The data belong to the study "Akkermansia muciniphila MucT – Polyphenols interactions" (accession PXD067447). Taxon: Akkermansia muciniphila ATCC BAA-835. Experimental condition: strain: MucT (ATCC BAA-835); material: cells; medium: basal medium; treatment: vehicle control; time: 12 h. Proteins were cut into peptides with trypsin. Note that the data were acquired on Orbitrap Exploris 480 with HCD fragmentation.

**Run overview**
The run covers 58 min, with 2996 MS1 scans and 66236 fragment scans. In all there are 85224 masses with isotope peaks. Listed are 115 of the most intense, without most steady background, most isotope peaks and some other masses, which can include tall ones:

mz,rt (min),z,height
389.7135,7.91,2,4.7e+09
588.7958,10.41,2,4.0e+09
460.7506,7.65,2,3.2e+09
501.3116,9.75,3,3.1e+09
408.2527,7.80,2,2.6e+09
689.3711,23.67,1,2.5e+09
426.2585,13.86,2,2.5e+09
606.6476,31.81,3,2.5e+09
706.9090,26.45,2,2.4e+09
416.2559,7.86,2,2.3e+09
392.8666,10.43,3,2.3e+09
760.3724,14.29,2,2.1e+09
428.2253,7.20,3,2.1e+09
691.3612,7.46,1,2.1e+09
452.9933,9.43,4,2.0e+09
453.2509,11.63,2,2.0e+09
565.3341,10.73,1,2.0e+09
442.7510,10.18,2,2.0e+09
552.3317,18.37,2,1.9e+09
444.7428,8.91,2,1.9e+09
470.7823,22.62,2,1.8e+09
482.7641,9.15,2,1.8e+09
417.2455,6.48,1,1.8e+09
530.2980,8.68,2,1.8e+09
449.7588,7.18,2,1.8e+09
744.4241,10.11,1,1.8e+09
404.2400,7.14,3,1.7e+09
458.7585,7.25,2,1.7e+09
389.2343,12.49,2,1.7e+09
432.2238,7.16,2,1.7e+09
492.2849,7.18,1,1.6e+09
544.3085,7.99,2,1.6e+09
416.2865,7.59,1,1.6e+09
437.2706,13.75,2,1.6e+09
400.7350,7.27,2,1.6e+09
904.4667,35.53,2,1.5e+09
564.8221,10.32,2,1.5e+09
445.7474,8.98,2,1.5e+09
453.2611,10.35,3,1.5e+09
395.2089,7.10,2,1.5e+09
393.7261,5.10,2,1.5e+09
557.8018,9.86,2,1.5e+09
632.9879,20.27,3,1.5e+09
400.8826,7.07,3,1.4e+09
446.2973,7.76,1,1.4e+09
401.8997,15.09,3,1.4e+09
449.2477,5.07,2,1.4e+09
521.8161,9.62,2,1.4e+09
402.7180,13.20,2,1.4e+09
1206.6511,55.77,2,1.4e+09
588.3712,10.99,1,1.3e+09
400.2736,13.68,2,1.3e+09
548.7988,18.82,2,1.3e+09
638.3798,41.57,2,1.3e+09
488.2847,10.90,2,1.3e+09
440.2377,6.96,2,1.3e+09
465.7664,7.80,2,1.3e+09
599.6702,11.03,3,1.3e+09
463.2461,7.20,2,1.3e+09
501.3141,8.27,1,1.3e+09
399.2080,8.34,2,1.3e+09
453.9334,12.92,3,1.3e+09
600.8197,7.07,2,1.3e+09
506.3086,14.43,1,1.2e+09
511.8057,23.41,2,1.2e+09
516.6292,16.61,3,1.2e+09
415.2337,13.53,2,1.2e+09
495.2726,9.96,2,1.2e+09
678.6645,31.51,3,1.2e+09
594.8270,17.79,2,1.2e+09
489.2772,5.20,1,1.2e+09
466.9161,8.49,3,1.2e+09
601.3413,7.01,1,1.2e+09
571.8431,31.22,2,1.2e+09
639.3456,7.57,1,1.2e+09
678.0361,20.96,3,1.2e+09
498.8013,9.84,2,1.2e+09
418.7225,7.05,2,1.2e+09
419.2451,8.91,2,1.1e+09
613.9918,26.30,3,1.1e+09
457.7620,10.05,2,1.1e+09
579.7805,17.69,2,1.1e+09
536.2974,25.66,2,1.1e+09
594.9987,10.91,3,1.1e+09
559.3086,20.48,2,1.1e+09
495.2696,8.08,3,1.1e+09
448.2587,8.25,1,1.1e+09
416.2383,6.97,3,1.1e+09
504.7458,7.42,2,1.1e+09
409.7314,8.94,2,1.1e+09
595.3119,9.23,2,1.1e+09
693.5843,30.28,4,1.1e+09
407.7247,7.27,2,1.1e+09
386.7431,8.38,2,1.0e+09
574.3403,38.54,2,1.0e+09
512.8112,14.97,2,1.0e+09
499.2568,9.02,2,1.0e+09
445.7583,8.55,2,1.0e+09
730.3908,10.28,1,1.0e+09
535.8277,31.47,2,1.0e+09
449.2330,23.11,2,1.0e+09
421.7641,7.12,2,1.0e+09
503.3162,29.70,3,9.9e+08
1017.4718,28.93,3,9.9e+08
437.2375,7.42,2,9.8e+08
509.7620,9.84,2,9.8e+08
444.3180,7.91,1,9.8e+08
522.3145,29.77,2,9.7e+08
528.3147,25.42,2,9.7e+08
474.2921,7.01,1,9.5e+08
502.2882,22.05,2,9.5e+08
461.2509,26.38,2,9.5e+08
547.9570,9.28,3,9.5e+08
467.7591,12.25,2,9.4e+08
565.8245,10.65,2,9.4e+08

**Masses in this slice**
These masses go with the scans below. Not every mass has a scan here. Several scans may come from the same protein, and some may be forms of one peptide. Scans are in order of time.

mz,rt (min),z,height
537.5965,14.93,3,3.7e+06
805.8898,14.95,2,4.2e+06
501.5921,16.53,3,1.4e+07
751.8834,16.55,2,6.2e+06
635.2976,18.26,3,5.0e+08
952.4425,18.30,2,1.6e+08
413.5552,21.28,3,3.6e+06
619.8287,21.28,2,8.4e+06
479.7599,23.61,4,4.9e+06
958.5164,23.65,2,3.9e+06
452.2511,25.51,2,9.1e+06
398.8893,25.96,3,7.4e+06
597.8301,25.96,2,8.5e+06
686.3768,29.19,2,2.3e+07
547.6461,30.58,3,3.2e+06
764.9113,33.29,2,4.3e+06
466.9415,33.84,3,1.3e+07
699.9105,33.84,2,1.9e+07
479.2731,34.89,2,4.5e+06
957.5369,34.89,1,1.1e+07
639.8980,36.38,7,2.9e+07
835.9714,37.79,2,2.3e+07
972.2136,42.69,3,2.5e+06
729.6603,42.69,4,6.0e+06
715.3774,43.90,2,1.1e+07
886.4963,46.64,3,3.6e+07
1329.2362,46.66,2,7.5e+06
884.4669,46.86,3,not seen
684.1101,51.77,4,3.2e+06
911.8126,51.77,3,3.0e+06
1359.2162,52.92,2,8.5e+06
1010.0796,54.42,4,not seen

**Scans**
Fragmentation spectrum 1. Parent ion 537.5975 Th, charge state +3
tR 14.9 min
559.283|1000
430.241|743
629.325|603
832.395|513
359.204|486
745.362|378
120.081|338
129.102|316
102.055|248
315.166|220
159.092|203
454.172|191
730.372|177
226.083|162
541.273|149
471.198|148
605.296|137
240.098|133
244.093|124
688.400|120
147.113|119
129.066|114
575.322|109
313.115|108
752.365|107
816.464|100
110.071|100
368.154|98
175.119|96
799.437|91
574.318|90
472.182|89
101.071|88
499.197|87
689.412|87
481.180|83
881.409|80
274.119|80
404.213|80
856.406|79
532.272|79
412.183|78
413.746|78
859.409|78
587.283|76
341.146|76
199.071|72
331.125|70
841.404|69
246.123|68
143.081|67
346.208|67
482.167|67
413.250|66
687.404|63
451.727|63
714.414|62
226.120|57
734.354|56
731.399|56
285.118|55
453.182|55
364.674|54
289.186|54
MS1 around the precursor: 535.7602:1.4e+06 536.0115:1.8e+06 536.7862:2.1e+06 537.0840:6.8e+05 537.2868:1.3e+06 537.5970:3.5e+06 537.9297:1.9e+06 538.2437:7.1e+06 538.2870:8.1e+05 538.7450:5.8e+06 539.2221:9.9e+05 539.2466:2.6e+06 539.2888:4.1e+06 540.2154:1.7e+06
Assignment: M[Oxidation]KVETFETPQDAAK, confident
Source protein: Glucosamine-6-phosphate deaminase (nagB, B2UN29)
Peak identities: 101.071 = imm(Q), 102.055 = imm(E), 120.081 = imm(F), 129.102 = y1-H2O, 147.113 = y1, 289.186 = y3, 315.166 = y6++, 341.146 = int PQD, 404.213 = y4, 412.183 = int PQDA, 532.272 = y5, 587.283 = b5-H2O, 605.296 = b5, 629.325 = y6, 730.372 = y7, 734.354 = b6-H2O, 752.365 = b6, 841.404 = y8-H2O, 859.409 = y8, 881.409 = b7

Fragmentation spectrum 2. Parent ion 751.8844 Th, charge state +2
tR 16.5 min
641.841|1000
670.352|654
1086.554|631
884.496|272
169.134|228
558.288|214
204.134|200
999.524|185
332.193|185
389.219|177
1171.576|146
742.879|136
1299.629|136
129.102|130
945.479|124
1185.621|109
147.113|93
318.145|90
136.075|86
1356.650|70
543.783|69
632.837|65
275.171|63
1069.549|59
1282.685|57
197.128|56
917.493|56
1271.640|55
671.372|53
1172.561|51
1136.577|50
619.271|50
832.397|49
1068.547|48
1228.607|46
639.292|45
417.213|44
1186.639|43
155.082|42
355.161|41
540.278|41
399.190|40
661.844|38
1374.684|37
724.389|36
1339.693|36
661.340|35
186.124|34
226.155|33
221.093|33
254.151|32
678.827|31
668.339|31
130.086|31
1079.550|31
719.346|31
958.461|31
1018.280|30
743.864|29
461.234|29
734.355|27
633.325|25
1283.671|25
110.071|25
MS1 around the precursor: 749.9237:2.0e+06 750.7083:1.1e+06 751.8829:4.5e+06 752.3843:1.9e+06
Assignment: YGPVSDGRLPEGAGK, confident
Source protein: Uncharacterized protein (Amuc_1267, B2URK7)
Peak identities: 129.102 = y1-H2O, 130.086 = y1-NH3, 136.075 = imm(Y), 147.113 = y1, 155.082 = int GP, 169.134 = int PV-CO, 186.124 = y2-H2O, 197.128 = int PV, 204.134 = y2, 221.093 = b2, 254.151 = int GPV, 275.171 = y3, 318.145 = b3, 332.193 = y4, 355.161 = int PEGA, 389.219 = a4, 399.190 = int PVSD, 417.213 = b4, 461.234 = y5, 540.278 = y6-H2O, 543.783 = y11++, 558.288 = y6, 619.271 = b6, 632.837 = y13-H2O++, 633.325 = y13-NH3++, 641.841 = y13++, 661.340 = y14-H2O++, 661.844 = y14-NH3++, 670.352 = y14++, 671.372 = y7, 678.827 = b14++, 742.879 = parent-H2O++, 832.397 = b8, 884.496 = y9, 945.479 = b9, 999.524 = y10, 1068.547 = y11-H2O, 1069.549 = y11-H2O isotope, 1086.554 = y11, 1171.576 = b11, 1185.621 = y12, 1228.607 = b12, 1271.640 = a13, 1282.685 = y13, 1299.629 = b13, 1339.693 = y14, 1356.650 = b14

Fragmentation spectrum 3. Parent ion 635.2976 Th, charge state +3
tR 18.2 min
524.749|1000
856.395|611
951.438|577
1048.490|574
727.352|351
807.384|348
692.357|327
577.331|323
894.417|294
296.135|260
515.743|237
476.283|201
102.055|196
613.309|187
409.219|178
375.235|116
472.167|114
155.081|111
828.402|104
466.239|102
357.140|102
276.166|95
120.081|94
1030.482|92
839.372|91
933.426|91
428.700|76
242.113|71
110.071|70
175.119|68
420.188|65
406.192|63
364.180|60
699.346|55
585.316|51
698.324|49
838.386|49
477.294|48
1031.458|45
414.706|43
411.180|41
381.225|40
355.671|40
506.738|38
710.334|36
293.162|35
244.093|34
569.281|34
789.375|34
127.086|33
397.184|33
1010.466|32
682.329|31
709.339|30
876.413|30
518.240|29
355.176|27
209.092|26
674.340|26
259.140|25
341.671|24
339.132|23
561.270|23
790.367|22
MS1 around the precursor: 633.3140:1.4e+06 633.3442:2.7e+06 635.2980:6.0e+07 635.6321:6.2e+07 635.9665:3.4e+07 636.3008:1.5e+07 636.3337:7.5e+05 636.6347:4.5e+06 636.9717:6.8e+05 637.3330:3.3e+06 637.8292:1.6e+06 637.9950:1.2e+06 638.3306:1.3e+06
Assignment: TGHIGFNEPGSDDTTVTR, confident
Source protein: Glucosamine-6-phosphate deaminase (nagB, B2UN29)
Peak identities: 102.055 = imm(E), 110.071 = imm(H), 120.081 = imm(F), 127.086 = int PG-CO, 155.081 = int PG, 175.119 = y1, 242.113 = int PGS, 244.093 = int NE, 259.140 = y2-NH3, 276.166 = y2, 296.135 = b3, 355.176 = b7-H2O++, 355.671 = b7-NH3++, 357.140 = int PGSD, 364.180 = b7++, 375.235 = y3, 381.225 = a4, 409.219 = b4, 420.188 = b8-NH3++, 428.700 = b8++, 466.239 = b5, 472.167 = int PGSDD, 476.283 = y4, 515.743 = y10-H2O++, 524.749 = y10++, 577.331 = y5, 585.316 = a6, 613.309 = b6, 674.340 = y6-H2O, 692.357 = y6, 709.339 = b7-H2O, 727.352 = b7, 789.375 = y7-H2O, 807.384 = y7, 828.402 = a8, 838.386 = b8-H2O, 839.372 = b8-NH3, 856.395 = b8, 876.413 = y8-H2O, 894.417 = y8, 933.426 = y9-H2O, 951.438 = y9, 1010.466 = b10, 1030.482 = y10-H2O, 1031.458 = y10-NH3, 1048.490 = y10

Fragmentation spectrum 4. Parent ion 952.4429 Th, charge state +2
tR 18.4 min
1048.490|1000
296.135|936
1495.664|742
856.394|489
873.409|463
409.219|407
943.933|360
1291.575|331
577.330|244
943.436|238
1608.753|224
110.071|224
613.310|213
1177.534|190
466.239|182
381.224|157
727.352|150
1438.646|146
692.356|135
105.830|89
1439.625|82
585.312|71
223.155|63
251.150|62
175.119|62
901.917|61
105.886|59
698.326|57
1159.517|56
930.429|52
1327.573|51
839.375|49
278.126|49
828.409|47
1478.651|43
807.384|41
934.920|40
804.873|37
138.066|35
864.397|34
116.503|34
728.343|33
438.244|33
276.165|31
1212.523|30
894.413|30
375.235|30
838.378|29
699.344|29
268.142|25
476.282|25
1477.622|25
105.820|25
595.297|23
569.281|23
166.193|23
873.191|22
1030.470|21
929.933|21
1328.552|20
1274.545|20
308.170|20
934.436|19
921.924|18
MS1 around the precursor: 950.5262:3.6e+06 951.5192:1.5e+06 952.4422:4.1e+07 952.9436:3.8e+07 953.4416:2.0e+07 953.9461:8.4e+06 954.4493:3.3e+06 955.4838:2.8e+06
Same neutral mass as scan 3, in a different charge state and at about the same time. Recurring here: that scan's y2, y3, y4, y5, y6, y7, y8 and y10.
Assignment: TGHIGFNEPGSDDTTVTR, confident
Source protein: Glucosamine-6-phosphate deaminase (nagB, B2UN29)
Peak identities: 110.071 = imm(H), 175.119 = y1, 223.155 = int HI-CO, 251.150 = int HI, 268.142 = a3, 276.165 = y2, 278.126 = b3-H2O, 296.135 = b3, 308.170 = int GHI, 375.235 = y3, 381.224 = a4, 409.219 = b4, 438.244 = a5, 466.239 = b5, 476.282 = y4, 577.330 = y5, 585.312 = a6, 595.297 = b6-H2O, 613.310 = b6, 692.356 = y6, 727.352 = b7, 804.873 = y15++, 807.384 = y7, 838.378 = b8-H2O, 839.375 = b8-NH3, 856.394 = b8, 864.397 = y16-H2O++, 873.409 = y16++, 894.413 = y8, 901.917 = y17++, 943.436 = parent-H2O++, 943.933 = parent-NH3++, 1030.470 = y10-H2O, 1048.490 = y10, 1159.517 = y11-H2O, 1177.534 = y11, 1212.523 = b12, 1274.545 = y12-NH3, 1291.575 = y12, 1438.646 = y13, 1478.651 = y14-NH3, 1495.664 = y14, 1608.753 = y15

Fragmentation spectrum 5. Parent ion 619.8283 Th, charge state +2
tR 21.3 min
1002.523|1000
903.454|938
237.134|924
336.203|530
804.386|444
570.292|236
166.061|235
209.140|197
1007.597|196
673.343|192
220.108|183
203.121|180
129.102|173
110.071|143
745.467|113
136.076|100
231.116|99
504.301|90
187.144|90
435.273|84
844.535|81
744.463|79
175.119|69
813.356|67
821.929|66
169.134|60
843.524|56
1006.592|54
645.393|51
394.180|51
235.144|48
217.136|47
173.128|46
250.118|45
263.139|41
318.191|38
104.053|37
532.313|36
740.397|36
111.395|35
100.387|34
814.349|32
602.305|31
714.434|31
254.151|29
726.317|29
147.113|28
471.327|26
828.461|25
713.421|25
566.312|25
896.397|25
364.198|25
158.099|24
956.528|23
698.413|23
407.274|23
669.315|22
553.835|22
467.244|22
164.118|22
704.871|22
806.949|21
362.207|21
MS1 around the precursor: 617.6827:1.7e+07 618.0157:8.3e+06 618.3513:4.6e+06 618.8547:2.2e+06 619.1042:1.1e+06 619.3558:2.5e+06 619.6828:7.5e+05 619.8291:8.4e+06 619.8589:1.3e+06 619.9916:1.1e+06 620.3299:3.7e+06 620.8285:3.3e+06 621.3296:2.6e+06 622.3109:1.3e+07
Assignment: VHVVMCGGPALR, confident
Source protein: Uncharacterized protein (Amuc_1267, B2URK7)
Peak identities: 104.053 = imm(M), 110.071 = imm(H), 175.119 = y1, 203.121 = int VM-CO, 209.140 = a2, 231.116 = int VM, 237.134 = b2, 318.191 = b3-H2O, 336.203 = b3, 394.180 = y8-NH3++, 407.274 = a4, 435.273 = b4, 467.244 = int HVVM, 566.312 = b5, 570.292 = y11++, 669.315 = b6, 673.343 = y7, 804.386 = y8, 903.454 = y9, 1002.523 = y10

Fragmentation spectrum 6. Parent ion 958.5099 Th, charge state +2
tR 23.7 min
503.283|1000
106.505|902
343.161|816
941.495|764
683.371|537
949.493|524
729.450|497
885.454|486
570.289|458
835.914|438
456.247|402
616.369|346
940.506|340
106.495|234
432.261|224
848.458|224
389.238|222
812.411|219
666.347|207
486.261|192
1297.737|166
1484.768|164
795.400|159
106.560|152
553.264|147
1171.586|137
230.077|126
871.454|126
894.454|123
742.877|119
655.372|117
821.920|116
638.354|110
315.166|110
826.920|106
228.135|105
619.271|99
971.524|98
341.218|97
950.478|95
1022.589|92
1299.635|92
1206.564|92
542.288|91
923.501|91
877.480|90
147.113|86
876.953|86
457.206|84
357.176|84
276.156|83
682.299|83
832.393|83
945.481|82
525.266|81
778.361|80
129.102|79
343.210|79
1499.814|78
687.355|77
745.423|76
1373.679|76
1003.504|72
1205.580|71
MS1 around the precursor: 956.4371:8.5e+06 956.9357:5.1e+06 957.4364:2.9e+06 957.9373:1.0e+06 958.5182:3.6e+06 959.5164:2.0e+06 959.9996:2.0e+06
Against scan 2, this peptide measures about 413.25 Da heavier. Shared peaks include that scan's b6, b8, b9, b11, b13 and y1. Shifted by that mass, divided by the ion's charge: scan 2's b14++ to 885.454 (b17++ here), y6 to 971.524 (y9 here), y9 to 1297.737 (y12 here), y11 to 1499.814 (y14 here), y13++ to 848.458 (y16++ here).
Assignment: YGPVSDGRLPEGAGKWVK, confident
Source protein: Uncharacterized protein (Amuc_1267, B2URK7)
Peak identities: 129.102 = y1-H2O, 147.113 = y1, 432.261 = y3, 486.261 = y9++, 619.271 = b6, 742.877 = b15++, 745.423 = y7, 826.920 = b16-H2O++, 832.393 = b8, 835.914 = b16++, 848.458 = y16++, 876.953 = b17-NH3++, 885.454 = b17++, 945.481 = b9, 949.493 = parent-H2O++, 971.524 = y9, 1171.586 = b11, 1297.737 = y12, 1299.635 = b13, 1484.768 = b15, 1499.814 = y14

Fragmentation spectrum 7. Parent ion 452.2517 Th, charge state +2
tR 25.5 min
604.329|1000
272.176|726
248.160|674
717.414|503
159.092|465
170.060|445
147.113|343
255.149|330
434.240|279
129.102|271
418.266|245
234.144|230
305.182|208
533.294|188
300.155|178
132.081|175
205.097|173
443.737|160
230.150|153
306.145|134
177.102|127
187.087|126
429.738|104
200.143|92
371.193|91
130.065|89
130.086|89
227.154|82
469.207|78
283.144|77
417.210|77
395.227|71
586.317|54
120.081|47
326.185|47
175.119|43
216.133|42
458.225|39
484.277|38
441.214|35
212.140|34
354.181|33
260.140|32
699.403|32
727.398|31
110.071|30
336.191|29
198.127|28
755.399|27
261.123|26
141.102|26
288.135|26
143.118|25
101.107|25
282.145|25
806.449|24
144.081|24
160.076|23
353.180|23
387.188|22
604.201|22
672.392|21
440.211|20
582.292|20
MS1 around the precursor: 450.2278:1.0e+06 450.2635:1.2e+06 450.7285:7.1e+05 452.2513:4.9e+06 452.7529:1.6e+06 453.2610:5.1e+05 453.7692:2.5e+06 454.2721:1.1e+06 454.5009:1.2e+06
Assignment: WIADLASK, confident
Source protein: Uncharacterized protein (Amuc_1267, B2URK7)
Peak identities: 101.107 = imm(K), 129.102 = y1-H2O, 130.086 = y1-NH3, 147.113 = y1, 159.092 = imm(W), 216.133 = y2-H2O, 234.144 = y2, 272.176 = a2, 300.155 = int IAD, 305.182 = y3, 371.193 = int ADLA, 387.188 = int DLAS, 418.266 = y4, 443.737 = parent-NH3++, 533.294 = y5, 586.317 = y6-H2O, 604.329 = y6, 699.403 = y7-H2O, 717.414 = y7

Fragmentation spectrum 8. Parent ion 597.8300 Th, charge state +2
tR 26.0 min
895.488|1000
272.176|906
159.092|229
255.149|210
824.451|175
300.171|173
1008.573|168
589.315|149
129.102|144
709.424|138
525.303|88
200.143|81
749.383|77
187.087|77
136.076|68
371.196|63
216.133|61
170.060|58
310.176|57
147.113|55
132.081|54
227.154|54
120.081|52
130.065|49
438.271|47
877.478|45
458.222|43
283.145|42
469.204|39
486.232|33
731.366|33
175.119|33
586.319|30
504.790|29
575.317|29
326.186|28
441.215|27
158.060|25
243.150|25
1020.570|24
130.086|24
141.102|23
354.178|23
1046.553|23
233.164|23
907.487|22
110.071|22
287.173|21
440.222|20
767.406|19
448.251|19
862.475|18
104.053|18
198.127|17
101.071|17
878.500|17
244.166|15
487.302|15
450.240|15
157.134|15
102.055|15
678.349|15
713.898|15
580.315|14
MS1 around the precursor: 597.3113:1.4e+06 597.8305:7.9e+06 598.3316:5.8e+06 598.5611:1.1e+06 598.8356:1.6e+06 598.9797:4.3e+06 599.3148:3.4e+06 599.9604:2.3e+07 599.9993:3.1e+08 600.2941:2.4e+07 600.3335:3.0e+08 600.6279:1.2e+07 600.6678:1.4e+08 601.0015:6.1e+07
Compared with scan 7, the neutral mass is about 291.16 Da heavier. Recurring here: scan 7's y1. Moved by the same mass: scan 7's y2 to 525.303 (y4 here), y4 to 709.424 (y6 here), y5 to 824.451 (y7 here), y6 to 895.488 (y8 here), y7 to 1008.573 (y9 here).
Assignment: WIADLASKYK, confident
Source protein: Uncharacterized protein (Amuc_1267, B2URK7)
Peak identities: 129.102 = y1-H2O, 130.086 = y1-NH3, 136.076 = imm(Y), 147.113 = y1, 159.092 = imm(W), 216.133 = int SK, 272.176 = a2, 287.173 = int ASK, 300.171 = b2, 310.176 = y2, 438.271 = y3, 448.251 = y8++, 486.232 = b4, 504.790 = y9++, 525.303 = y4, 589.315 = parent-NH3++, 709.424 = y6, 824.451 = y7, 877.478 = y8-H2O, 895.488 = y8, 1008.573 = y9

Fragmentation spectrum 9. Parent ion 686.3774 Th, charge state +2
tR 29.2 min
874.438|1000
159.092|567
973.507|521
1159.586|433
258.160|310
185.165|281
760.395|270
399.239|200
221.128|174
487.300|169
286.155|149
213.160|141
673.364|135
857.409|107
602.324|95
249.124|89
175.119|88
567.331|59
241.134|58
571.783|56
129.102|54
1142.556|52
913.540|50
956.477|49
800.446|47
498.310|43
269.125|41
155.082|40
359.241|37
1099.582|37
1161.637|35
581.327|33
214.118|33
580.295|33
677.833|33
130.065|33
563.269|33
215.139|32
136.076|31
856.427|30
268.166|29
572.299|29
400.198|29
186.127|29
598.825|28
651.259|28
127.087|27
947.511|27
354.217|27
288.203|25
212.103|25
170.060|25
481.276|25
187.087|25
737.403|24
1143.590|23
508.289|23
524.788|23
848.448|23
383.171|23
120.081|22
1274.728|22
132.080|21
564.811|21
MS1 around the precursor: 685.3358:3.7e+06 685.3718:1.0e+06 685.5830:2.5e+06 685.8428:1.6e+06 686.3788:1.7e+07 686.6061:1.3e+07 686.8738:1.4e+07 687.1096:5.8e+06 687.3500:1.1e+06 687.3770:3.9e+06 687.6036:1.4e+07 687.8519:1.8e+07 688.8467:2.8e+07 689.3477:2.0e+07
Assignment: LVWVNSADQAIR, fairly confident
Source protein: Uncharacterized protein (Amuc_1267, B2URK7)
Peak identities: 159.092 = imm(W), 175.119 = y1, 185.165 = a2, 213.160 = b2, 214.118 = int VN, 258.160 = int VW-CO, 286.155 = int VW, 288.203 = y2, 359.241 = y3, 399.239 = b3, 400.198 = int WVN, 487.300 = y4, 498.310 = b4, 571.783 = y10-NH3++, 580.295 = y10++, 602.324 = y5, 673.364 = y6, 760.395 = y7, 856.427 = y8-H2O, 857.409 = y8-NH3, 874.438 = y8, 956.477 = y9-NH3, 973.507 = y9, 1142.556 = y10-NH3, 1159.586 = y10

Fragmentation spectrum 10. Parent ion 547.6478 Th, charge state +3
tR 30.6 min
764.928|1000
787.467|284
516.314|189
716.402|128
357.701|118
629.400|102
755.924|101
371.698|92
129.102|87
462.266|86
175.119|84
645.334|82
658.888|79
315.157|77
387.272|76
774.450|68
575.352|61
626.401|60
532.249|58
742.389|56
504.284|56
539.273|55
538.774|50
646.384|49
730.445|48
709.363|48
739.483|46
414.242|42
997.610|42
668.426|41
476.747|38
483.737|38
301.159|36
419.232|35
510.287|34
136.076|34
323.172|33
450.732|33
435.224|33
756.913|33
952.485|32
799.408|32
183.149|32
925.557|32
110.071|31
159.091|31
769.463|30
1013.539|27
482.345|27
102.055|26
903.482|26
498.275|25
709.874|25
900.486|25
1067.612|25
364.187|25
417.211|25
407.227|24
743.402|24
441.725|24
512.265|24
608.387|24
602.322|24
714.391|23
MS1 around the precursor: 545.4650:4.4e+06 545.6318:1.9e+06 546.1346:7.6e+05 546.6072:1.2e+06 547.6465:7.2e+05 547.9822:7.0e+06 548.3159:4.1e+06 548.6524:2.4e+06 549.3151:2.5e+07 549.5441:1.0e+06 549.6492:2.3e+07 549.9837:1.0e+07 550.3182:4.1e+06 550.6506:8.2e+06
Compared with scan 9, this peptide measures about 269.18 Da heavier. Shared peaks include scan 9's y1 and y5. Moved by the same mass: scan 9's b2 to 482.345 (b4 here), b3 to 668.426 (b5 here).
Assignment: IRLVWVNSADQAIR, fairly confident
Source protein: Uncharacterized protein (Amuc_1267, B2URK7)
Peak identities: 159.091 = imm(W), 175.119 = y1, 371.698 = y7-H2O++, 482.345 = b4, 602.322 = y5, 668.426 = b5, 742.389 = y7-H2O, 755.924 = y13-NH3++
Probable co-eluting peptide: RVLLGSLEGAAITSVR (3+), giving 462.266 = y4, 575.352 = y5, 626.401 = b6, 646.384 = y6, 739.483 = b7, 774.450 = y8

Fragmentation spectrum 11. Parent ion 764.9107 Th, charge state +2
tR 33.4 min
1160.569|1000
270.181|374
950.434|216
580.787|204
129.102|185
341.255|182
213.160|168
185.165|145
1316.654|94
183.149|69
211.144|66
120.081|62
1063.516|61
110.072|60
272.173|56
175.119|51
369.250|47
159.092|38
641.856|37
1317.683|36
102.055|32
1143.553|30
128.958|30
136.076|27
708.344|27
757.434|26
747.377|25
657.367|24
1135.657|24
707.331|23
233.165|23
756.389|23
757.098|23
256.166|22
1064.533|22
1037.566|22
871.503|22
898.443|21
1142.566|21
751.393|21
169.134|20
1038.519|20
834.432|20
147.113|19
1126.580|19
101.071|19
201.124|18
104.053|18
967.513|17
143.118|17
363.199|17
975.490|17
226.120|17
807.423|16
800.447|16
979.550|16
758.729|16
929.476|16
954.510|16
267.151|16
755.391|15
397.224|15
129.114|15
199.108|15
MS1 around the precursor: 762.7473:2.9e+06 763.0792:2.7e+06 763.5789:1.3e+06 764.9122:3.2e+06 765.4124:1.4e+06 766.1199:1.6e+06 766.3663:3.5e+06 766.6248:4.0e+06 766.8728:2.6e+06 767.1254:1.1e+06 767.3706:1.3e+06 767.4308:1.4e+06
Assignment: IVGVPLWGNTESTR, confident
Source protein: Uncharacterized protein (Amuc_1267, B2URK7)
Peak identities: 102.055 = imm(E), 129.114 = imm(R), 159.092 = imm(W), 175.119 = y1, 183.149 = int PL-CO, 185.165 = a2, 211.144 = int PL, 213.160 = b2, 256.166 = int VGV, 270.181 = b3, 341.255 = a4, 363.199 = y3, 369.250 = b4, 397.224 = int PLW, 580.787 = y10++, 707.331 = y6, 756.389 = parent-NH3++, 950.434 = y8, 1063.516 = y9, 1142.566 = y10-H2O, 1143.553 = y10-NH3, 1160.569 = y10, 1316.654 = y12

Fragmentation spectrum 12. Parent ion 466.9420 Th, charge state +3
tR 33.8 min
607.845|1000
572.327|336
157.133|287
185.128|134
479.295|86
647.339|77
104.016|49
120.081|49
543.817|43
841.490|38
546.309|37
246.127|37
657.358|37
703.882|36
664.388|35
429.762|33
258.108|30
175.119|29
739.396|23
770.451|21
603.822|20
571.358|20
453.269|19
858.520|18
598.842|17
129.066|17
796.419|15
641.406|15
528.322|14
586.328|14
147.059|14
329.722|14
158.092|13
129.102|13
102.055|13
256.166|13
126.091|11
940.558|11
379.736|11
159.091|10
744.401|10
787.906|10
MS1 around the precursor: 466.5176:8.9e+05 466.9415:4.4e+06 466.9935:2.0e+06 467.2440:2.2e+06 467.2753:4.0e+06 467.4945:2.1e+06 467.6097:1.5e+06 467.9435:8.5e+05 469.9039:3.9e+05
Assignment: ALAGEVAELIRTR, confident
Source protein: Glucosamine-6-phosphate deaminase (nagB, B2UN29)
Peak identities: 102.055 = imm(E), 129.066 = int AG, 157.133 = a2, 158.092 = y1-NH3, 175.119 = y1, 185.128 = b2, 256.166 = b3, 258.108 = int AGE, 329.722 = y5++, 429.762 = y7++, 479.295 = y8++, 528.322 = y4-NH3, 543.817 = y9++, 572.327 = y10++, 598.842 = y11-H2O++, 607.845 = y11++, 641.406 = y5-NH3, 664.388 = y12++, 770.451 = y6-NH3, 841.490 = y7-NH3, 858.520 = y7, 940.558 = y8-NH3

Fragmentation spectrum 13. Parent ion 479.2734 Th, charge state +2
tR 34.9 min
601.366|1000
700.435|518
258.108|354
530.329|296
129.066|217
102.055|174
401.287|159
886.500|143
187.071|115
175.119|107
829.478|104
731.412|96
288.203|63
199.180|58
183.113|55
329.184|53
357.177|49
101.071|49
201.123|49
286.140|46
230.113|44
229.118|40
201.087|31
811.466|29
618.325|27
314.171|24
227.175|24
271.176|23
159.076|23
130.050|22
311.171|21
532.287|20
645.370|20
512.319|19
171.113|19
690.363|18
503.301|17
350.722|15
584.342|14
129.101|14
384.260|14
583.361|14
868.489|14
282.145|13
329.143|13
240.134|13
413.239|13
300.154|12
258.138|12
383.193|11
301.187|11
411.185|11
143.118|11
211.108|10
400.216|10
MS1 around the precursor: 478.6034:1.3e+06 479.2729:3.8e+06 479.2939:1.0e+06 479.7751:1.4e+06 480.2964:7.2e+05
Assignment: AGEVAELIR, confident
Source protein: Glucosamine-6-phosphate deaminase (nagB, B2UN29)
Peak identities: 101.071 = a2, 102.055 = imm(E), 129.066 = b2, 143.118 = int VA-CO, 159.076 = int GE-CO, 171.113 = int VA, 175.119 = y1, 187.071 = int GE, 199.180 = int LI-CO, 201.087 = int AE, 201.123 = int EV-CO, 211.108 = int EV-H2O, 227.175 = int LI, 229.118 = int EV, 230.113 = a3, 258.108 = b3, 271.176 = y2-NH3, 282.145 = int EVA-H2O, 286.140 = int GEV, 288.203 = y2, 300.154 = int EVA, 301.187 = y5++, 314.171 = int AEL, 329.184 = a4, 350.722 = y6++, 357.177 = b4, 384.260 = y3-NH3, 401.287 = y3, 413.239 = int VAEL, 512.319 = y4-H2O, 530.329 = y4, 583.361 = y5-H2O, 584.342 = y5-NH3, 601.366 = y5, 700.435 = y6, 811.466 = y7-H2O, 829.478 = y7, 868.489 = y8-H2O, 886.500 = y8

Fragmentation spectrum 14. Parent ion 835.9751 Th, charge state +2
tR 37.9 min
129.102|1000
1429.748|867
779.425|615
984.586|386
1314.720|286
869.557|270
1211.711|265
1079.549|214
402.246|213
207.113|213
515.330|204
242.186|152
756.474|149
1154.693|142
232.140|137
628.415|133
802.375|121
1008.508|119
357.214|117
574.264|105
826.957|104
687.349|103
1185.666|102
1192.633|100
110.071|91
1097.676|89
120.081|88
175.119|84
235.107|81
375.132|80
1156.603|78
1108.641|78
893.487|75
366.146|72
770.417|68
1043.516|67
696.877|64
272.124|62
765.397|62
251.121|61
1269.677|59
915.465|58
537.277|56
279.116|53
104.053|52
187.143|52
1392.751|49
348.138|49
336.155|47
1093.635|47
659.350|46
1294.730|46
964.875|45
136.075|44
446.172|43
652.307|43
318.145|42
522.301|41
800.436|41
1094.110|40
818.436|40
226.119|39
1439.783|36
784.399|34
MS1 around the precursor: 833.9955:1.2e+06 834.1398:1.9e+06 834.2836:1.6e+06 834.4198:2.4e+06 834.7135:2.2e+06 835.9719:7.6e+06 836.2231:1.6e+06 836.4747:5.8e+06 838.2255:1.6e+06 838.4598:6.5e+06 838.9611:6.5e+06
Assignment: IKDCGGIDLQILGIGR, fairly confident
Source protein: Glucosamine-6-phosphate deaminase (nagB, B2UN29)
Peak identities: 175.119 = y1, 232.140 = y2, 242.186 = b2, 357.214 = b3, 402.246 = y4, 515.330 = y5, 574.264 = b6, 628.415 = y6, 659.350 = a7, 687.349 = b7, 756.474 = y7, 770.417 = y15-H2O++, 779.425 = y15++, 802.375 = b8, 826.957 = parent-H2O++, 869.557 = y8, 915.465 = b9, 984.586 = y9, 1043.516 = b10, 1097.676 = y10, 1154.693 = y11, 1156.603 = b11, 1211.711 = y12, 1269.677 = b12, 1314.720 = y13, 1429.748 = y14, 1439.783 = b14
Probable co-eluting peptide: MFSLLADKLDNTFR (2+), giving 279.116 = b2, 366.146 = b3, 537.277 = y4, 652.307 = y5, 893.487 = y7, 1008.508 = y8, 1079.549 = y9, 1192.633 = y10, 1392.751 = y12

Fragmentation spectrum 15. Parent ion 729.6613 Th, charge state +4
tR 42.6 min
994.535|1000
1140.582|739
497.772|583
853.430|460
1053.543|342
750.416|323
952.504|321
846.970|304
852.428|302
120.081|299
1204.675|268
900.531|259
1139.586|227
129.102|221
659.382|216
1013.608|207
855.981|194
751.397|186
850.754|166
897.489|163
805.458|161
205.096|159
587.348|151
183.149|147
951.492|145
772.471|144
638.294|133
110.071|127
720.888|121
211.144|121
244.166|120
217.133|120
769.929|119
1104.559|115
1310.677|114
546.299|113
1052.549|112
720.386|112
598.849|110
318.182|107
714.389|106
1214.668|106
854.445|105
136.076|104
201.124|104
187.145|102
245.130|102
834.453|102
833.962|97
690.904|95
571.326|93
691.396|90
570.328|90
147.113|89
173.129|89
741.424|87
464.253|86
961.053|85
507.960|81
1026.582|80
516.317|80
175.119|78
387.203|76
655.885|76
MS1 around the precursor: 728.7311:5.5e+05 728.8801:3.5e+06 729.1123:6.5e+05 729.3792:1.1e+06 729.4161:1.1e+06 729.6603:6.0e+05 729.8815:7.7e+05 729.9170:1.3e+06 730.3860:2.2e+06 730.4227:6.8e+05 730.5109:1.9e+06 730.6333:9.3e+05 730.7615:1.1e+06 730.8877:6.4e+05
Assignment: TRAAEGKNVVLGLATGATPLPFYAELVR selected as M+1, confident
Source protein: Glucosamine-6-phosphate deaminase (nagB, B2UN29)
Peak identities: 120.081 = imm(F), 136.076 = imm(Y), 175.119 = y1, 464.253 = b9++, 497.772 = y8++, 516.317 = y4, 570.328 = b11++, 587.348 = y5, 598.849 = b12++, 690.904 = b14++, 714.389 = b7, 741.424 = b15++, 750.416 = y6, 769.929 = b16++, 805.458 = b17++, 846.970 = b18-H2O++, 855.981 = b18++, 897.489 = y7, 961.053 = b20++, 994.535 = y8, 1026.582 = b10, 1204.675 = y10

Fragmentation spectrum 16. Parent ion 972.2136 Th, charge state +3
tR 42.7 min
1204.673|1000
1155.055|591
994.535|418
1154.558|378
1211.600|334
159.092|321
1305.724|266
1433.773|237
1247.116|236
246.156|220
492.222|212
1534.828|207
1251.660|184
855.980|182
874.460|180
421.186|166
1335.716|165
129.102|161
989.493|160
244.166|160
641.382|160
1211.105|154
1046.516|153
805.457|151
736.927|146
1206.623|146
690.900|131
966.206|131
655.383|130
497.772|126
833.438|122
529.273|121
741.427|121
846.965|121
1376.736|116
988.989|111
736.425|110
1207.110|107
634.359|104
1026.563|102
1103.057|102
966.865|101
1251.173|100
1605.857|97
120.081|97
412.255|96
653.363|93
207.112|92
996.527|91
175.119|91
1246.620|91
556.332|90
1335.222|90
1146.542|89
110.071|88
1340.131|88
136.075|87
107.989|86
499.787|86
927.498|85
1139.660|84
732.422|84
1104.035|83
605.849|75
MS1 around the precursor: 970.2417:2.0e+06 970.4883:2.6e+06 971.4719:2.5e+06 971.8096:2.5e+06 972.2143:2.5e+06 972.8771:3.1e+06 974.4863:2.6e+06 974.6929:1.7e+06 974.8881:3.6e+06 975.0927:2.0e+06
Assignment: TRAAEGKNVVLGLATGATPLPFYAELVR, fairly confident
Source protein: Glucosamine-6-phosphate deaminase (nagB, B2UN29)
Peak identities: 120.081 = imm(F), 136.075 = imm(Y), 175.119 = y1, 497.772 = y8++, 529.273 = b5, 653.363 = y11++, 655.383 = b13++, 690.900 = b14++, 732.422 = b15-H2O++, 741.427 = b15++, 805.457 = b17++, 846.965 = b18-H2O++, 855.980 = b18++, 927.498 = b9, 966.206 = parent-H2O+++, 994.535 = y8, 1026.563 = b10, 1139.660 = b11, 1204.673 = y10, 1305.724 = y11, 1433.773 = y13, 1534.828 = y14, 1605.857 = y15

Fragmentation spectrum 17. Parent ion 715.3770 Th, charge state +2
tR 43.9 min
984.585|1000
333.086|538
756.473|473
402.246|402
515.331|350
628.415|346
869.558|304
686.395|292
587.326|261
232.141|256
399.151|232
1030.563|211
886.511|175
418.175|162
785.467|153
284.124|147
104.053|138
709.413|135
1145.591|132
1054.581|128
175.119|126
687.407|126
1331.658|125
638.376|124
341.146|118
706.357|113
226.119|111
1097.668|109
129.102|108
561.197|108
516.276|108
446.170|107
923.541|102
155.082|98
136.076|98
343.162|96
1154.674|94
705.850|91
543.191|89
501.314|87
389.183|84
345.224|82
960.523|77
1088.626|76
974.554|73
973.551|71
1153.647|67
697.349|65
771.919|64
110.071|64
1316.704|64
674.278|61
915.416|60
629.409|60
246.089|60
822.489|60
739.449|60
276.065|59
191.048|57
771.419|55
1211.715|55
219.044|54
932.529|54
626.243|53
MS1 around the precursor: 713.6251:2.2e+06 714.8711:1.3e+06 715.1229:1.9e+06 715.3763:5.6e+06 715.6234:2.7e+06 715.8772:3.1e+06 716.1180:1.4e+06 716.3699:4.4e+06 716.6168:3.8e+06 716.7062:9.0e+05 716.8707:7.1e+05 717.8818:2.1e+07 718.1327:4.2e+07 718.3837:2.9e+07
Relative to scan 14, this peptide measures about 241.20 Da lighter. Recurring here: scan 14's y4, y5, y6, y7, y8, y9, y10 and y12. Shifted by that mass: scan 14's b9 to 674.278 (b7 here), b11 to 915.416 (b9 here).
Assignment: DCGGIDLQILGIGR, confident
Source protein: Glucosamine-6-phosphate deaminase (nagB, B2UN29)
Peak identities: 175.119 = y1, 191.048 = a2, 219.044 = b2, 232.141 = y2, 276.065 = b3, 333.086 = b4, 343.162 = int GGID, 345.224 = y3, 402.246 = y4, 418.175 = a5, 446.170 = b5, 515.331 = y5, 543.191 = b6-H2O, 561.197 = b6, 628.415 = y6, 674.278 = b7, 739.449 = y7-NH3, 756.473 = y7, 869.558 = y8, 915.416 = b9, 984.585 = y9, 1097.668 = y10, 1211.715 = y12
Probable co-eluting peptide: MNNNSSSTRLPIPQYVMTLAHAAALR (4+), giving 246.089 = b2, 501.314 = y5, 638.376 = y6, 709.413 = y7, 822.489 = y8, 923.541 = y9, 1054.581 = y10, 1153.647 = y11

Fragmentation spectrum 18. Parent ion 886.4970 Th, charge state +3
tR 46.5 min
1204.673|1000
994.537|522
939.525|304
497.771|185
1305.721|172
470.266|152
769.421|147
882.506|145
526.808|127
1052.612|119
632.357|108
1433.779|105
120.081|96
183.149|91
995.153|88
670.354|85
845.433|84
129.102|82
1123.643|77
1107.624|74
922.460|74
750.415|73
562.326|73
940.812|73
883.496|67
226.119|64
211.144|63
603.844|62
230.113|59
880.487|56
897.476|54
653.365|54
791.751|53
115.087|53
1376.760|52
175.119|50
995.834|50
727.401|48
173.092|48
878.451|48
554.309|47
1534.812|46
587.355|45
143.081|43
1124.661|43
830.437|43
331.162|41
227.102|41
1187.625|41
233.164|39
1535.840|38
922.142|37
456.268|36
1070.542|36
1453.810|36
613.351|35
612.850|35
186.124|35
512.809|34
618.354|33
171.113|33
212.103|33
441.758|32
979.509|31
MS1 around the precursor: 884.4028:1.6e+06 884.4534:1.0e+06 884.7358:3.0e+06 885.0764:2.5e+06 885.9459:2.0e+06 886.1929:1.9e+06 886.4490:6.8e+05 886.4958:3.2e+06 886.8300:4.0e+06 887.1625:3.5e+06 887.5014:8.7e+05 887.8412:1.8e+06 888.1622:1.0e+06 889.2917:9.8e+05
Compared with scan 16, this peptide measures about 257.15 Da lighter. Shared peaks include scan 16's y1, y8, y8++, y10, y11, y11++, y13 and y14. Shifted by that mass, divided by the ion's charge: that scan's b9 to 670.354 (b7 here), b10 to 769.421 (b8 here), b11 to 882.506 (b9 here), b13++ to 526.808 (b11++ here), b14++ to 562.326 (b12++ here).
Assignment: AAEGKNVVLGLATGATPLPFYAELVR, confident
Source protein: Glucosamine-6-phosphate deaminase (nagB, B2UN29)
Peak identities: 115.087 = a2, 120.081 = imm(F), 143.081 = b2, 171.113 = int LG, 173.092 = int AT, 175.119 = y1, 183.149 = int PL-CO, 186.124 = int GK, 211.144 = int PL, 212.103 = int ATG-H2O, 230.113 = int ATG, 331.162 = int TGAT, 441.758 = b9++, 470.266 = b10++, 497.771 = y8++, 526.808 = b11++, 554.309 = y9++, 562.326 = b12++, 587.355 = y5, 603.844 = b13-H2O++, 612.850 = b13++, 613.351 = b13++ isotope, 632.357 = b14-H2O++, 653.365 = y11++, 670.354 = b7, 727.401 = b16++, 750.415 = y6, 769.421 = b8, 880.487 = parent-H2O+++, 882.506 = b9, 897.476 = y7, 939.525 = b10, 994.537 = y8, 1052.612 = b11, 1107.624 = y9, 1123.643 = b12, 1204.673 = y10, 1305.721 = y11, 1376.760 = y12, 1433.779 = y13, 1453.810 = b16, 1534.812 = y14

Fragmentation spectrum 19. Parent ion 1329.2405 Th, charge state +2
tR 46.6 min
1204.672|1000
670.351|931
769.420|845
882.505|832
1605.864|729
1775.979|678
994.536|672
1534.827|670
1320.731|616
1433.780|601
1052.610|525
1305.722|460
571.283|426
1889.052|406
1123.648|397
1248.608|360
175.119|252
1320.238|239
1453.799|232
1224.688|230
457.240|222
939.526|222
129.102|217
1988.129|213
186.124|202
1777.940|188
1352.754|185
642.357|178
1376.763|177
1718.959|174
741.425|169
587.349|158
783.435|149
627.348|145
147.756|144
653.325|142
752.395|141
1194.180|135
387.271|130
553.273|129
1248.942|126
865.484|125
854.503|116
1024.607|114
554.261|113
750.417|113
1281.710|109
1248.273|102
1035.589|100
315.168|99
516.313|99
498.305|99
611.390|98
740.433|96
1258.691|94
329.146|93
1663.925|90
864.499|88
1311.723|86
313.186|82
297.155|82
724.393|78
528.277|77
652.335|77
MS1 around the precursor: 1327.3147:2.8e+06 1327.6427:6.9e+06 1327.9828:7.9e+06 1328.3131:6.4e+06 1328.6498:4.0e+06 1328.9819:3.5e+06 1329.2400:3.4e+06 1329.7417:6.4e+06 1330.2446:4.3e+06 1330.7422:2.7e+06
The same neutral mass as scan 18, at another charge and at about the same time. The peaks in common include scan 18's y5, y6, y8, y10, y11, y12, y13 and y14.
Assignment: AAEGKNVVLGLATGATPLPFYAELVR, confident
Source protein: Glucosamine-6-phosphate deaminase (nagB, B2UN29)
Peak identities: 175.119 = y1, 186.124 = int GK, 297.155 = int EGK-H2O, 313.186 = int NVV, 315.168 = int EGK, 329.146 = b4, 387.271 = y3, 457.240 = b5, 498.305 = y4-H2O, 516.313 = y4, 553.273 = b6-H2O, 554.261 = b6-NH3, 571.283 = b6, 587.349 = y5, 642.357 = a7, 653.325 = b7-NH3, 670.351 = b7, 741.425 = a8, 750.417 = y6, 752.395 = b8-NH3, 769.420 = b8, 864.499 = b9-H2O, 865.484 = b9-NH3, 882.505 = b9, 939.526 = b10, 994.536 = y8, 1035.589 = b11-NH3, 1052.610 = b11, 1123.648 = b12, 1204.672 = y10, 1224.688 = b13, 1281.710 = b14, 1305.722 = y11, 1320.238 = parent-H2O++, 1320.731 = parent-NH3++, 1352.754 = b15, 1376.763 = y12, 1433.780 = y13, 1453.799 = b16, 1534.827 = y14, 1605.864 = y15, 1663.925 = b18, 1718.959 = y16, 1775.979 = y17, 1889.052 = y18, 1988.129 = y19

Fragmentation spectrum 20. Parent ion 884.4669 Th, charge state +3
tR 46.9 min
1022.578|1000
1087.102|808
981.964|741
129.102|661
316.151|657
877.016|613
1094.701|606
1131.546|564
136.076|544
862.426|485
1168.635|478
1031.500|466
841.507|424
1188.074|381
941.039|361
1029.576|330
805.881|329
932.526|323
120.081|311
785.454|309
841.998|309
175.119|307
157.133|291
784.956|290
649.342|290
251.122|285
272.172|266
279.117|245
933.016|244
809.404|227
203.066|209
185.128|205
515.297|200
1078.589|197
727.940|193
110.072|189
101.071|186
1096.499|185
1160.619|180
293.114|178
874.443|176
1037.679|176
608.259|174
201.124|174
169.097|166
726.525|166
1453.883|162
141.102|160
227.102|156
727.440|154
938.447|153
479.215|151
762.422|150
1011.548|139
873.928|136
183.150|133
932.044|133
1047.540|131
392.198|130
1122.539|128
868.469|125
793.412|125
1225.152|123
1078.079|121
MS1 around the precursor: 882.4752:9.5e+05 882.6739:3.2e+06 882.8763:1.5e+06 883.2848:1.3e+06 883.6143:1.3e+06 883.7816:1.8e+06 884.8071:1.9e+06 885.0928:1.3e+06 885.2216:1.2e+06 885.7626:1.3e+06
Assignment: SDLYEYQAIDGSSKGPVDLVLLLR, confident
Source protein: DUF805 domain-containing protein (Amuc_0450, B2UNH6)
Peak identities: 101.071 = imm(Q), 136.076 = imm(Y), 157.133 = int AI-CO, 175.119 = y1, 185.128 = int AI, 203.066 = b2, 293.114 = int YE, 316.151 = b3, 479.215 = b4, 608.259 = b5, 726.525 = y6, 727.440 = y14++, 727.940 = y14++ isotope, 784.956 = y15++, 785.454 = y15++ isotope, 841.507 = y16++, 877.016 = y17++, 932.044 = y18-H2O++, 932.526 = y18-NH3++, 941.039 = y18++, 1022.578 = y19++, 1037.679 = y9, 1078.589 = y20-NH3++, 1087.102 = y20++, 1094.701 = y10, 1168.635 = y21++, 1453.883 = y14

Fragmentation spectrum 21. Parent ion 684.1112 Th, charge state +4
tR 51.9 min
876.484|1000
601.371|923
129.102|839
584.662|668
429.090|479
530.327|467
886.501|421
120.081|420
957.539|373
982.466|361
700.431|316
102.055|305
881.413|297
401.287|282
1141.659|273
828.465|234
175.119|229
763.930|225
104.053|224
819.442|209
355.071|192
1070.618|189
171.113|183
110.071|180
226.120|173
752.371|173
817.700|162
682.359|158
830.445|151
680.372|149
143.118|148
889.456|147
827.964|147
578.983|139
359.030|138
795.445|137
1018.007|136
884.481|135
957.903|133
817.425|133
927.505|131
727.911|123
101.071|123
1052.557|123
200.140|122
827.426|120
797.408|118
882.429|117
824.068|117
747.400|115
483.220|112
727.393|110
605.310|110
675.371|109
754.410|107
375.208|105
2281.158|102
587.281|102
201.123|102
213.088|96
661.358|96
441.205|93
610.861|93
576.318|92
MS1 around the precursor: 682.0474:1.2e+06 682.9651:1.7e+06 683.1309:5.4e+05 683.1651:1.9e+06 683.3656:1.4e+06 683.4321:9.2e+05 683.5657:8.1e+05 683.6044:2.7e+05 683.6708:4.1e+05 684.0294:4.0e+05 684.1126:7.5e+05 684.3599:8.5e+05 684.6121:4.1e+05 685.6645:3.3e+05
Compared with scan 1, the neutral mass is about 1122.65 Da heavier. Recurring here: scan 1's b6 and b7. Shifted by that mass, divided by the ion's charge: scan 1's y6++ to 876.484 (y17++ here).
Assignment: M[Oxidation]KVETFETPQDAAKALAGEVAELIR, confident
Source protein: Glucosamine-6-phosphate deaminase (nagB, B2UN29)
Peak identities: 101.071 = imm(Q), 102.055 = imm(E), 104.053 = imm(M), 120.081 = imm(F), 143.118 = int VA-CO, 171.113 = int VA, 175.119 = y1, 200.140 = int AK, 226.120 = int PQ, 375.208 = b3, 401.287 = y3, 441.205 = b7++, 483.220 = b8-NH3++, 530.327 = y4, 584.662 = y17+++, 587.281 = b5-H2O, 601.371 = y5, 661.358 = y19+++, 700.431 = y6, 752.371 = b6, 763.930 = y15++, 819.442 = y16-NH3++, 827.964 = y16++, 828.465 = y16++ isotope, 876.484 = y17++, 881.413 = b7, 886.501 = y8, 957.539 = y9, 982.466 = b8, 1070.618 = y10, 1141.659 = y11

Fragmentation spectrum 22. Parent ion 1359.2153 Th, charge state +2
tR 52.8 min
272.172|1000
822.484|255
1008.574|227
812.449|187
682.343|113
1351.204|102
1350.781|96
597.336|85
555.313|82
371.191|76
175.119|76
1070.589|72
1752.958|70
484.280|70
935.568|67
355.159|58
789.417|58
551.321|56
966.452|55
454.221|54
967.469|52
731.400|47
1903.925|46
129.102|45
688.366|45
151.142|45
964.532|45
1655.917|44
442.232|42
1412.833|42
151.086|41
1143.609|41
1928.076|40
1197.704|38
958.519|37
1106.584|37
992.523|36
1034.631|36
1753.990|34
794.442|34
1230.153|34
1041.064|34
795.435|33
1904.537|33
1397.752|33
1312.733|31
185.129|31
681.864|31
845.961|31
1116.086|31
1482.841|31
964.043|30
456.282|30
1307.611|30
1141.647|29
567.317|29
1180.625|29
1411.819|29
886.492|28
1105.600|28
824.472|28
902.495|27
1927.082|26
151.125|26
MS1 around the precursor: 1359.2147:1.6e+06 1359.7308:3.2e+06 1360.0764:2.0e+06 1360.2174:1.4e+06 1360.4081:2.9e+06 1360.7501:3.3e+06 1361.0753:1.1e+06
Relative to scan 21, this peptide measures about 16.00 Da lighter. Shared peaks include scan 21's y1, y8 and y11. Shifted by that mass: scan 21's b8 to 966.452.
Assignment: MKVETFETPQDAAKALAGEVAELIR, tentative
Source protein: Glucosamine-6-phosphate deaminase (nagB, B2UN29), if the peptide is right
Peak identities: 175.119 = y1, 812.449 = y7-NH3, 886.492 = y8, 966.452 = b8, 1106.584 = y21-H2O++, 1141.647 = y11, 1411.819 = y14, 1412.833 = y14 isotope

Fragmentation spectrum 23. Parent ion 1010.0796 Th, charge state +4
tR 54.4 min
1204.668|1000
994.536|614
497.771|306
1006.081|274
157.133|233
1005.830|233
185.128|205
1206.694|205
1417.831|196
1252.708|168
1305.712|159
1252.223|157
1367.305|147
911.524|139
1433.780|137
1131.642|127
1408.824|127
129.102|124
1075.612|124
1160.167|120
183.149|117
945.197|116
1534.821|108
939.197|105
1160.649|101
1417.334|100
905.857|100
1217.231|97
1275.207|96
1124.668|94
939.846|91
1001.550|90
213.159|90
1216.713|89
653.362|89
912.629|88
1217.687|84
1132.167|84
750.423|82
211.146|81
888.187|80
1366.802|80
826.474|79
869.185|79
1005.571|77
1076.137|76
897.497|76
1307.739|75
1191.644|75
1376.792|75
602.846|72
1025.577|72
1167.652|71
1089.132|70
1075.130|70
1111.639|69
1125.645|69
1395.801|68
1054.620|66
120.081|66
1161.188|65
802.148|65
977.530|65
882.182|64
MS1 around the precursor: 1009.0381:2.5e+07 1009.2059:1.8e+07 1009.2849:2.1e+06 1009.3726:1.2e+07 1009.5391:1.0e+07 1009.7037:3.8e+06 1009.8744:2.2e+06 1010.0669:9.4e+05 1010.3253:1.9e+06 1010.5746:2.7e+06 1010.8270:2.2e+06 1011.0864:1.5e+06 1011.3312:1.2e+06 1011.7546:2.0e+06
Against scan 16, the neutral mass is about 1122.67 Da heavier. The peaks in common include scan 16's y8, y8++, y10, y11, y11++, y13 and y14. Moved by the same mass, divided by the ion's charge: scan 16's b13++ to 1216.713 (b24++ here), b14++ to 1252.223 (b25++ here), b17++ to 1366.802 (b28++ here).
Assignment: ALAGEVAELIRTRAAEGKNVVLGLATGATPLPFYAELVR, fairly confident
Source protein: Glucosamine-6-phosphate deaminase (nagB, B2UN29)
Peak identities: 120.081 = imm(F), 157.133 = a2, 183.149 = int PL-CO, 185.128 = b2, 211.146 = int PL, 213.159 = int VL, 497.771 = y8++, 602.846 = y10++, 653.362 = y11++, 750.423 = y6, 826.474 = b16++, 897.497 = y7, 911.524 = b28+++, 945.197 = b29+++, 994.536 = y8, 1005.571 = parent-H2O++++, 1005.830 = parent-NH3++++, 1006.081 = parent-NH3++++ isotope, 1025.577 = b20++, 1131.642 = b22++, 1160.167 = b23++, 1204.668 = y10, 1206.694 = b12-H2O, 1216.713 = b24++, 1217.687 = b36+++, 1252.223 = b25++, 1305.712 = y11, 1366.802 = b28++, 1367.305 = b28++ isotope, 1433.780 = y13, 1534.821 = y14

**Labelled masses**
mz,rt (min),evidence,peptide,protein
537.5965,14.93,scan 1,M[Oxidation]KVETFETPQDAAK,nagB
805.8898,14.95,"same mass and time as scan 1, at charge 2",M[Oxidation]KVETFETPQDAAK,nagB
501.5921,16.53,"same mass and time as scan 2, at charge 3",YGPVSDGRLPEGAGK,Uncharacterized protein (B2URK7)
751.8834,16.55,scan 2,YGPVSDGRLPEGAGK,Uncharacterized protein (B2URK7)
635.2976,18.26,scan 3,TGHIGFNEPGSDDTTVTR,nagB
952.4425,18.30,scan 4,TGHIGFNEPGSDDTTVTR,nagB
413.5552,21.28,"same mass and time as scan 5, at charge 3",VHVVMCGGPALR,Uncharacterized protein (B2URK7)
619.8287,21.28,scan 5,VHVVMCGGPALR,Uncharacterized protein (B2URK7)
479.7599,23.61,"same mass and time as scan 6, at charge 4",YGPVSDGRLPEGAGKWVK,Uncharacterized protein (B2URK7)
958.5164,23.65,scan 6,YGPVSDGRLPEGAGKWVK,Uncharacterized protein (B2URK7)
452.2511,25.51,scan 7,WIADLASK,Uncharacterized protein (B2URK7)
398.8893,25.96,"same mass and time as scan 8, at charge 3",WIADLASKYK,Uncharacterized protein (B2URK7)
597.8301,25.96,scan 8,WIADLASKYK,Uncharacterized protein (B2URK7)
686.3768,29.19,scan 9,LVWVNSADQAIR,Uncharacterized protein (B2URK7)
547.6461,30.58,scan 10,IRLVWVNSADQAIR,Uncharacterized protein (B2URK7)
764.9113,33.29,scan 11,IVGVPLWGNTESTR,Uncharacterized protein (B2URK7)
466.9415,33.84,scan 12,ALAGEVAELIRTR,nagB
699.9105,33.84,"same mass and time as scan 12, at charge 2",ALAGEVAELIRTR,nagB
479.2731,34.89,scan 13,AGEVAELIR,nagB
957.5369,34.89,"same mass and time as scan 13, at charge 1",AGEVAELIR,nagB
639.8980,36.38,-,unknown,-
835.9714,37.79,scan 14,IKDCGGIDLQILGIGR,nagB
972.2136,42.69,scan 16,TRAAEGKNVVLGLATGATPLPFYAELVR,nagB
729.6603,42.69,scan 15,TRAAEGKNVVLGLATGATPLPFYAELVR selected as M+1,nagB
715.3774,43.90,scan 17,DCGGIDLQILGIGR,nagB
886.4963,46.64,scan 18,AAEGKNVVLGLATGATPLPFYAELVR,nagB
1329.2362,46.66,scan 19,AAEGKNVVLGLATGATPLPFYAELVR,nagB
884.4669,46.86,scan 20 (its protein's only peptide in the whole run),SDLYEYQAIDGSSKGPVDLVLLLR,DUF805 domain-containing protein (B2UNH6) (rests on one peptide)
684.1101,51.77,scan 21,M[Oxidation]KVETFETPQDAAKALAGEVAELIR,nagB
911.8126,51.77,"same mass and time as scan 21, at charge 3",M[Oxidation]KVETFETPQDAAKALAGEVAELIR,nagB
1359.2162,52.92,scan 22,MKVETFETPQDAAKALAGEVAELIR (uncertain),"nagB, if the peptide is right"
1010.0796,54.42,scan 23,ALAGEVAELIRTRAAEGKNVVLGLATGATPLPFYAELVR,nagB

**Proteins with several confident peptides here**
- Scans 1, 3, 4, 12, 13, 14, 15, 16, 17, 18, 19, 21 and 23: 10 peptides of Glucosamine-6-phosphate deaminase (nagB, B2UN29). These scans cover residues 57-109 and 182-215 of its 303 residues. Scan 22 may belong here too.
- Scans 2, 5, 6, 7, 8, 9, 10 and 11: 8 peptides of Uncharacterized protein (Amuc_1267, B2URK7). These scans cover residues 22-33, 95-118 and 198-229 of its 229 residues.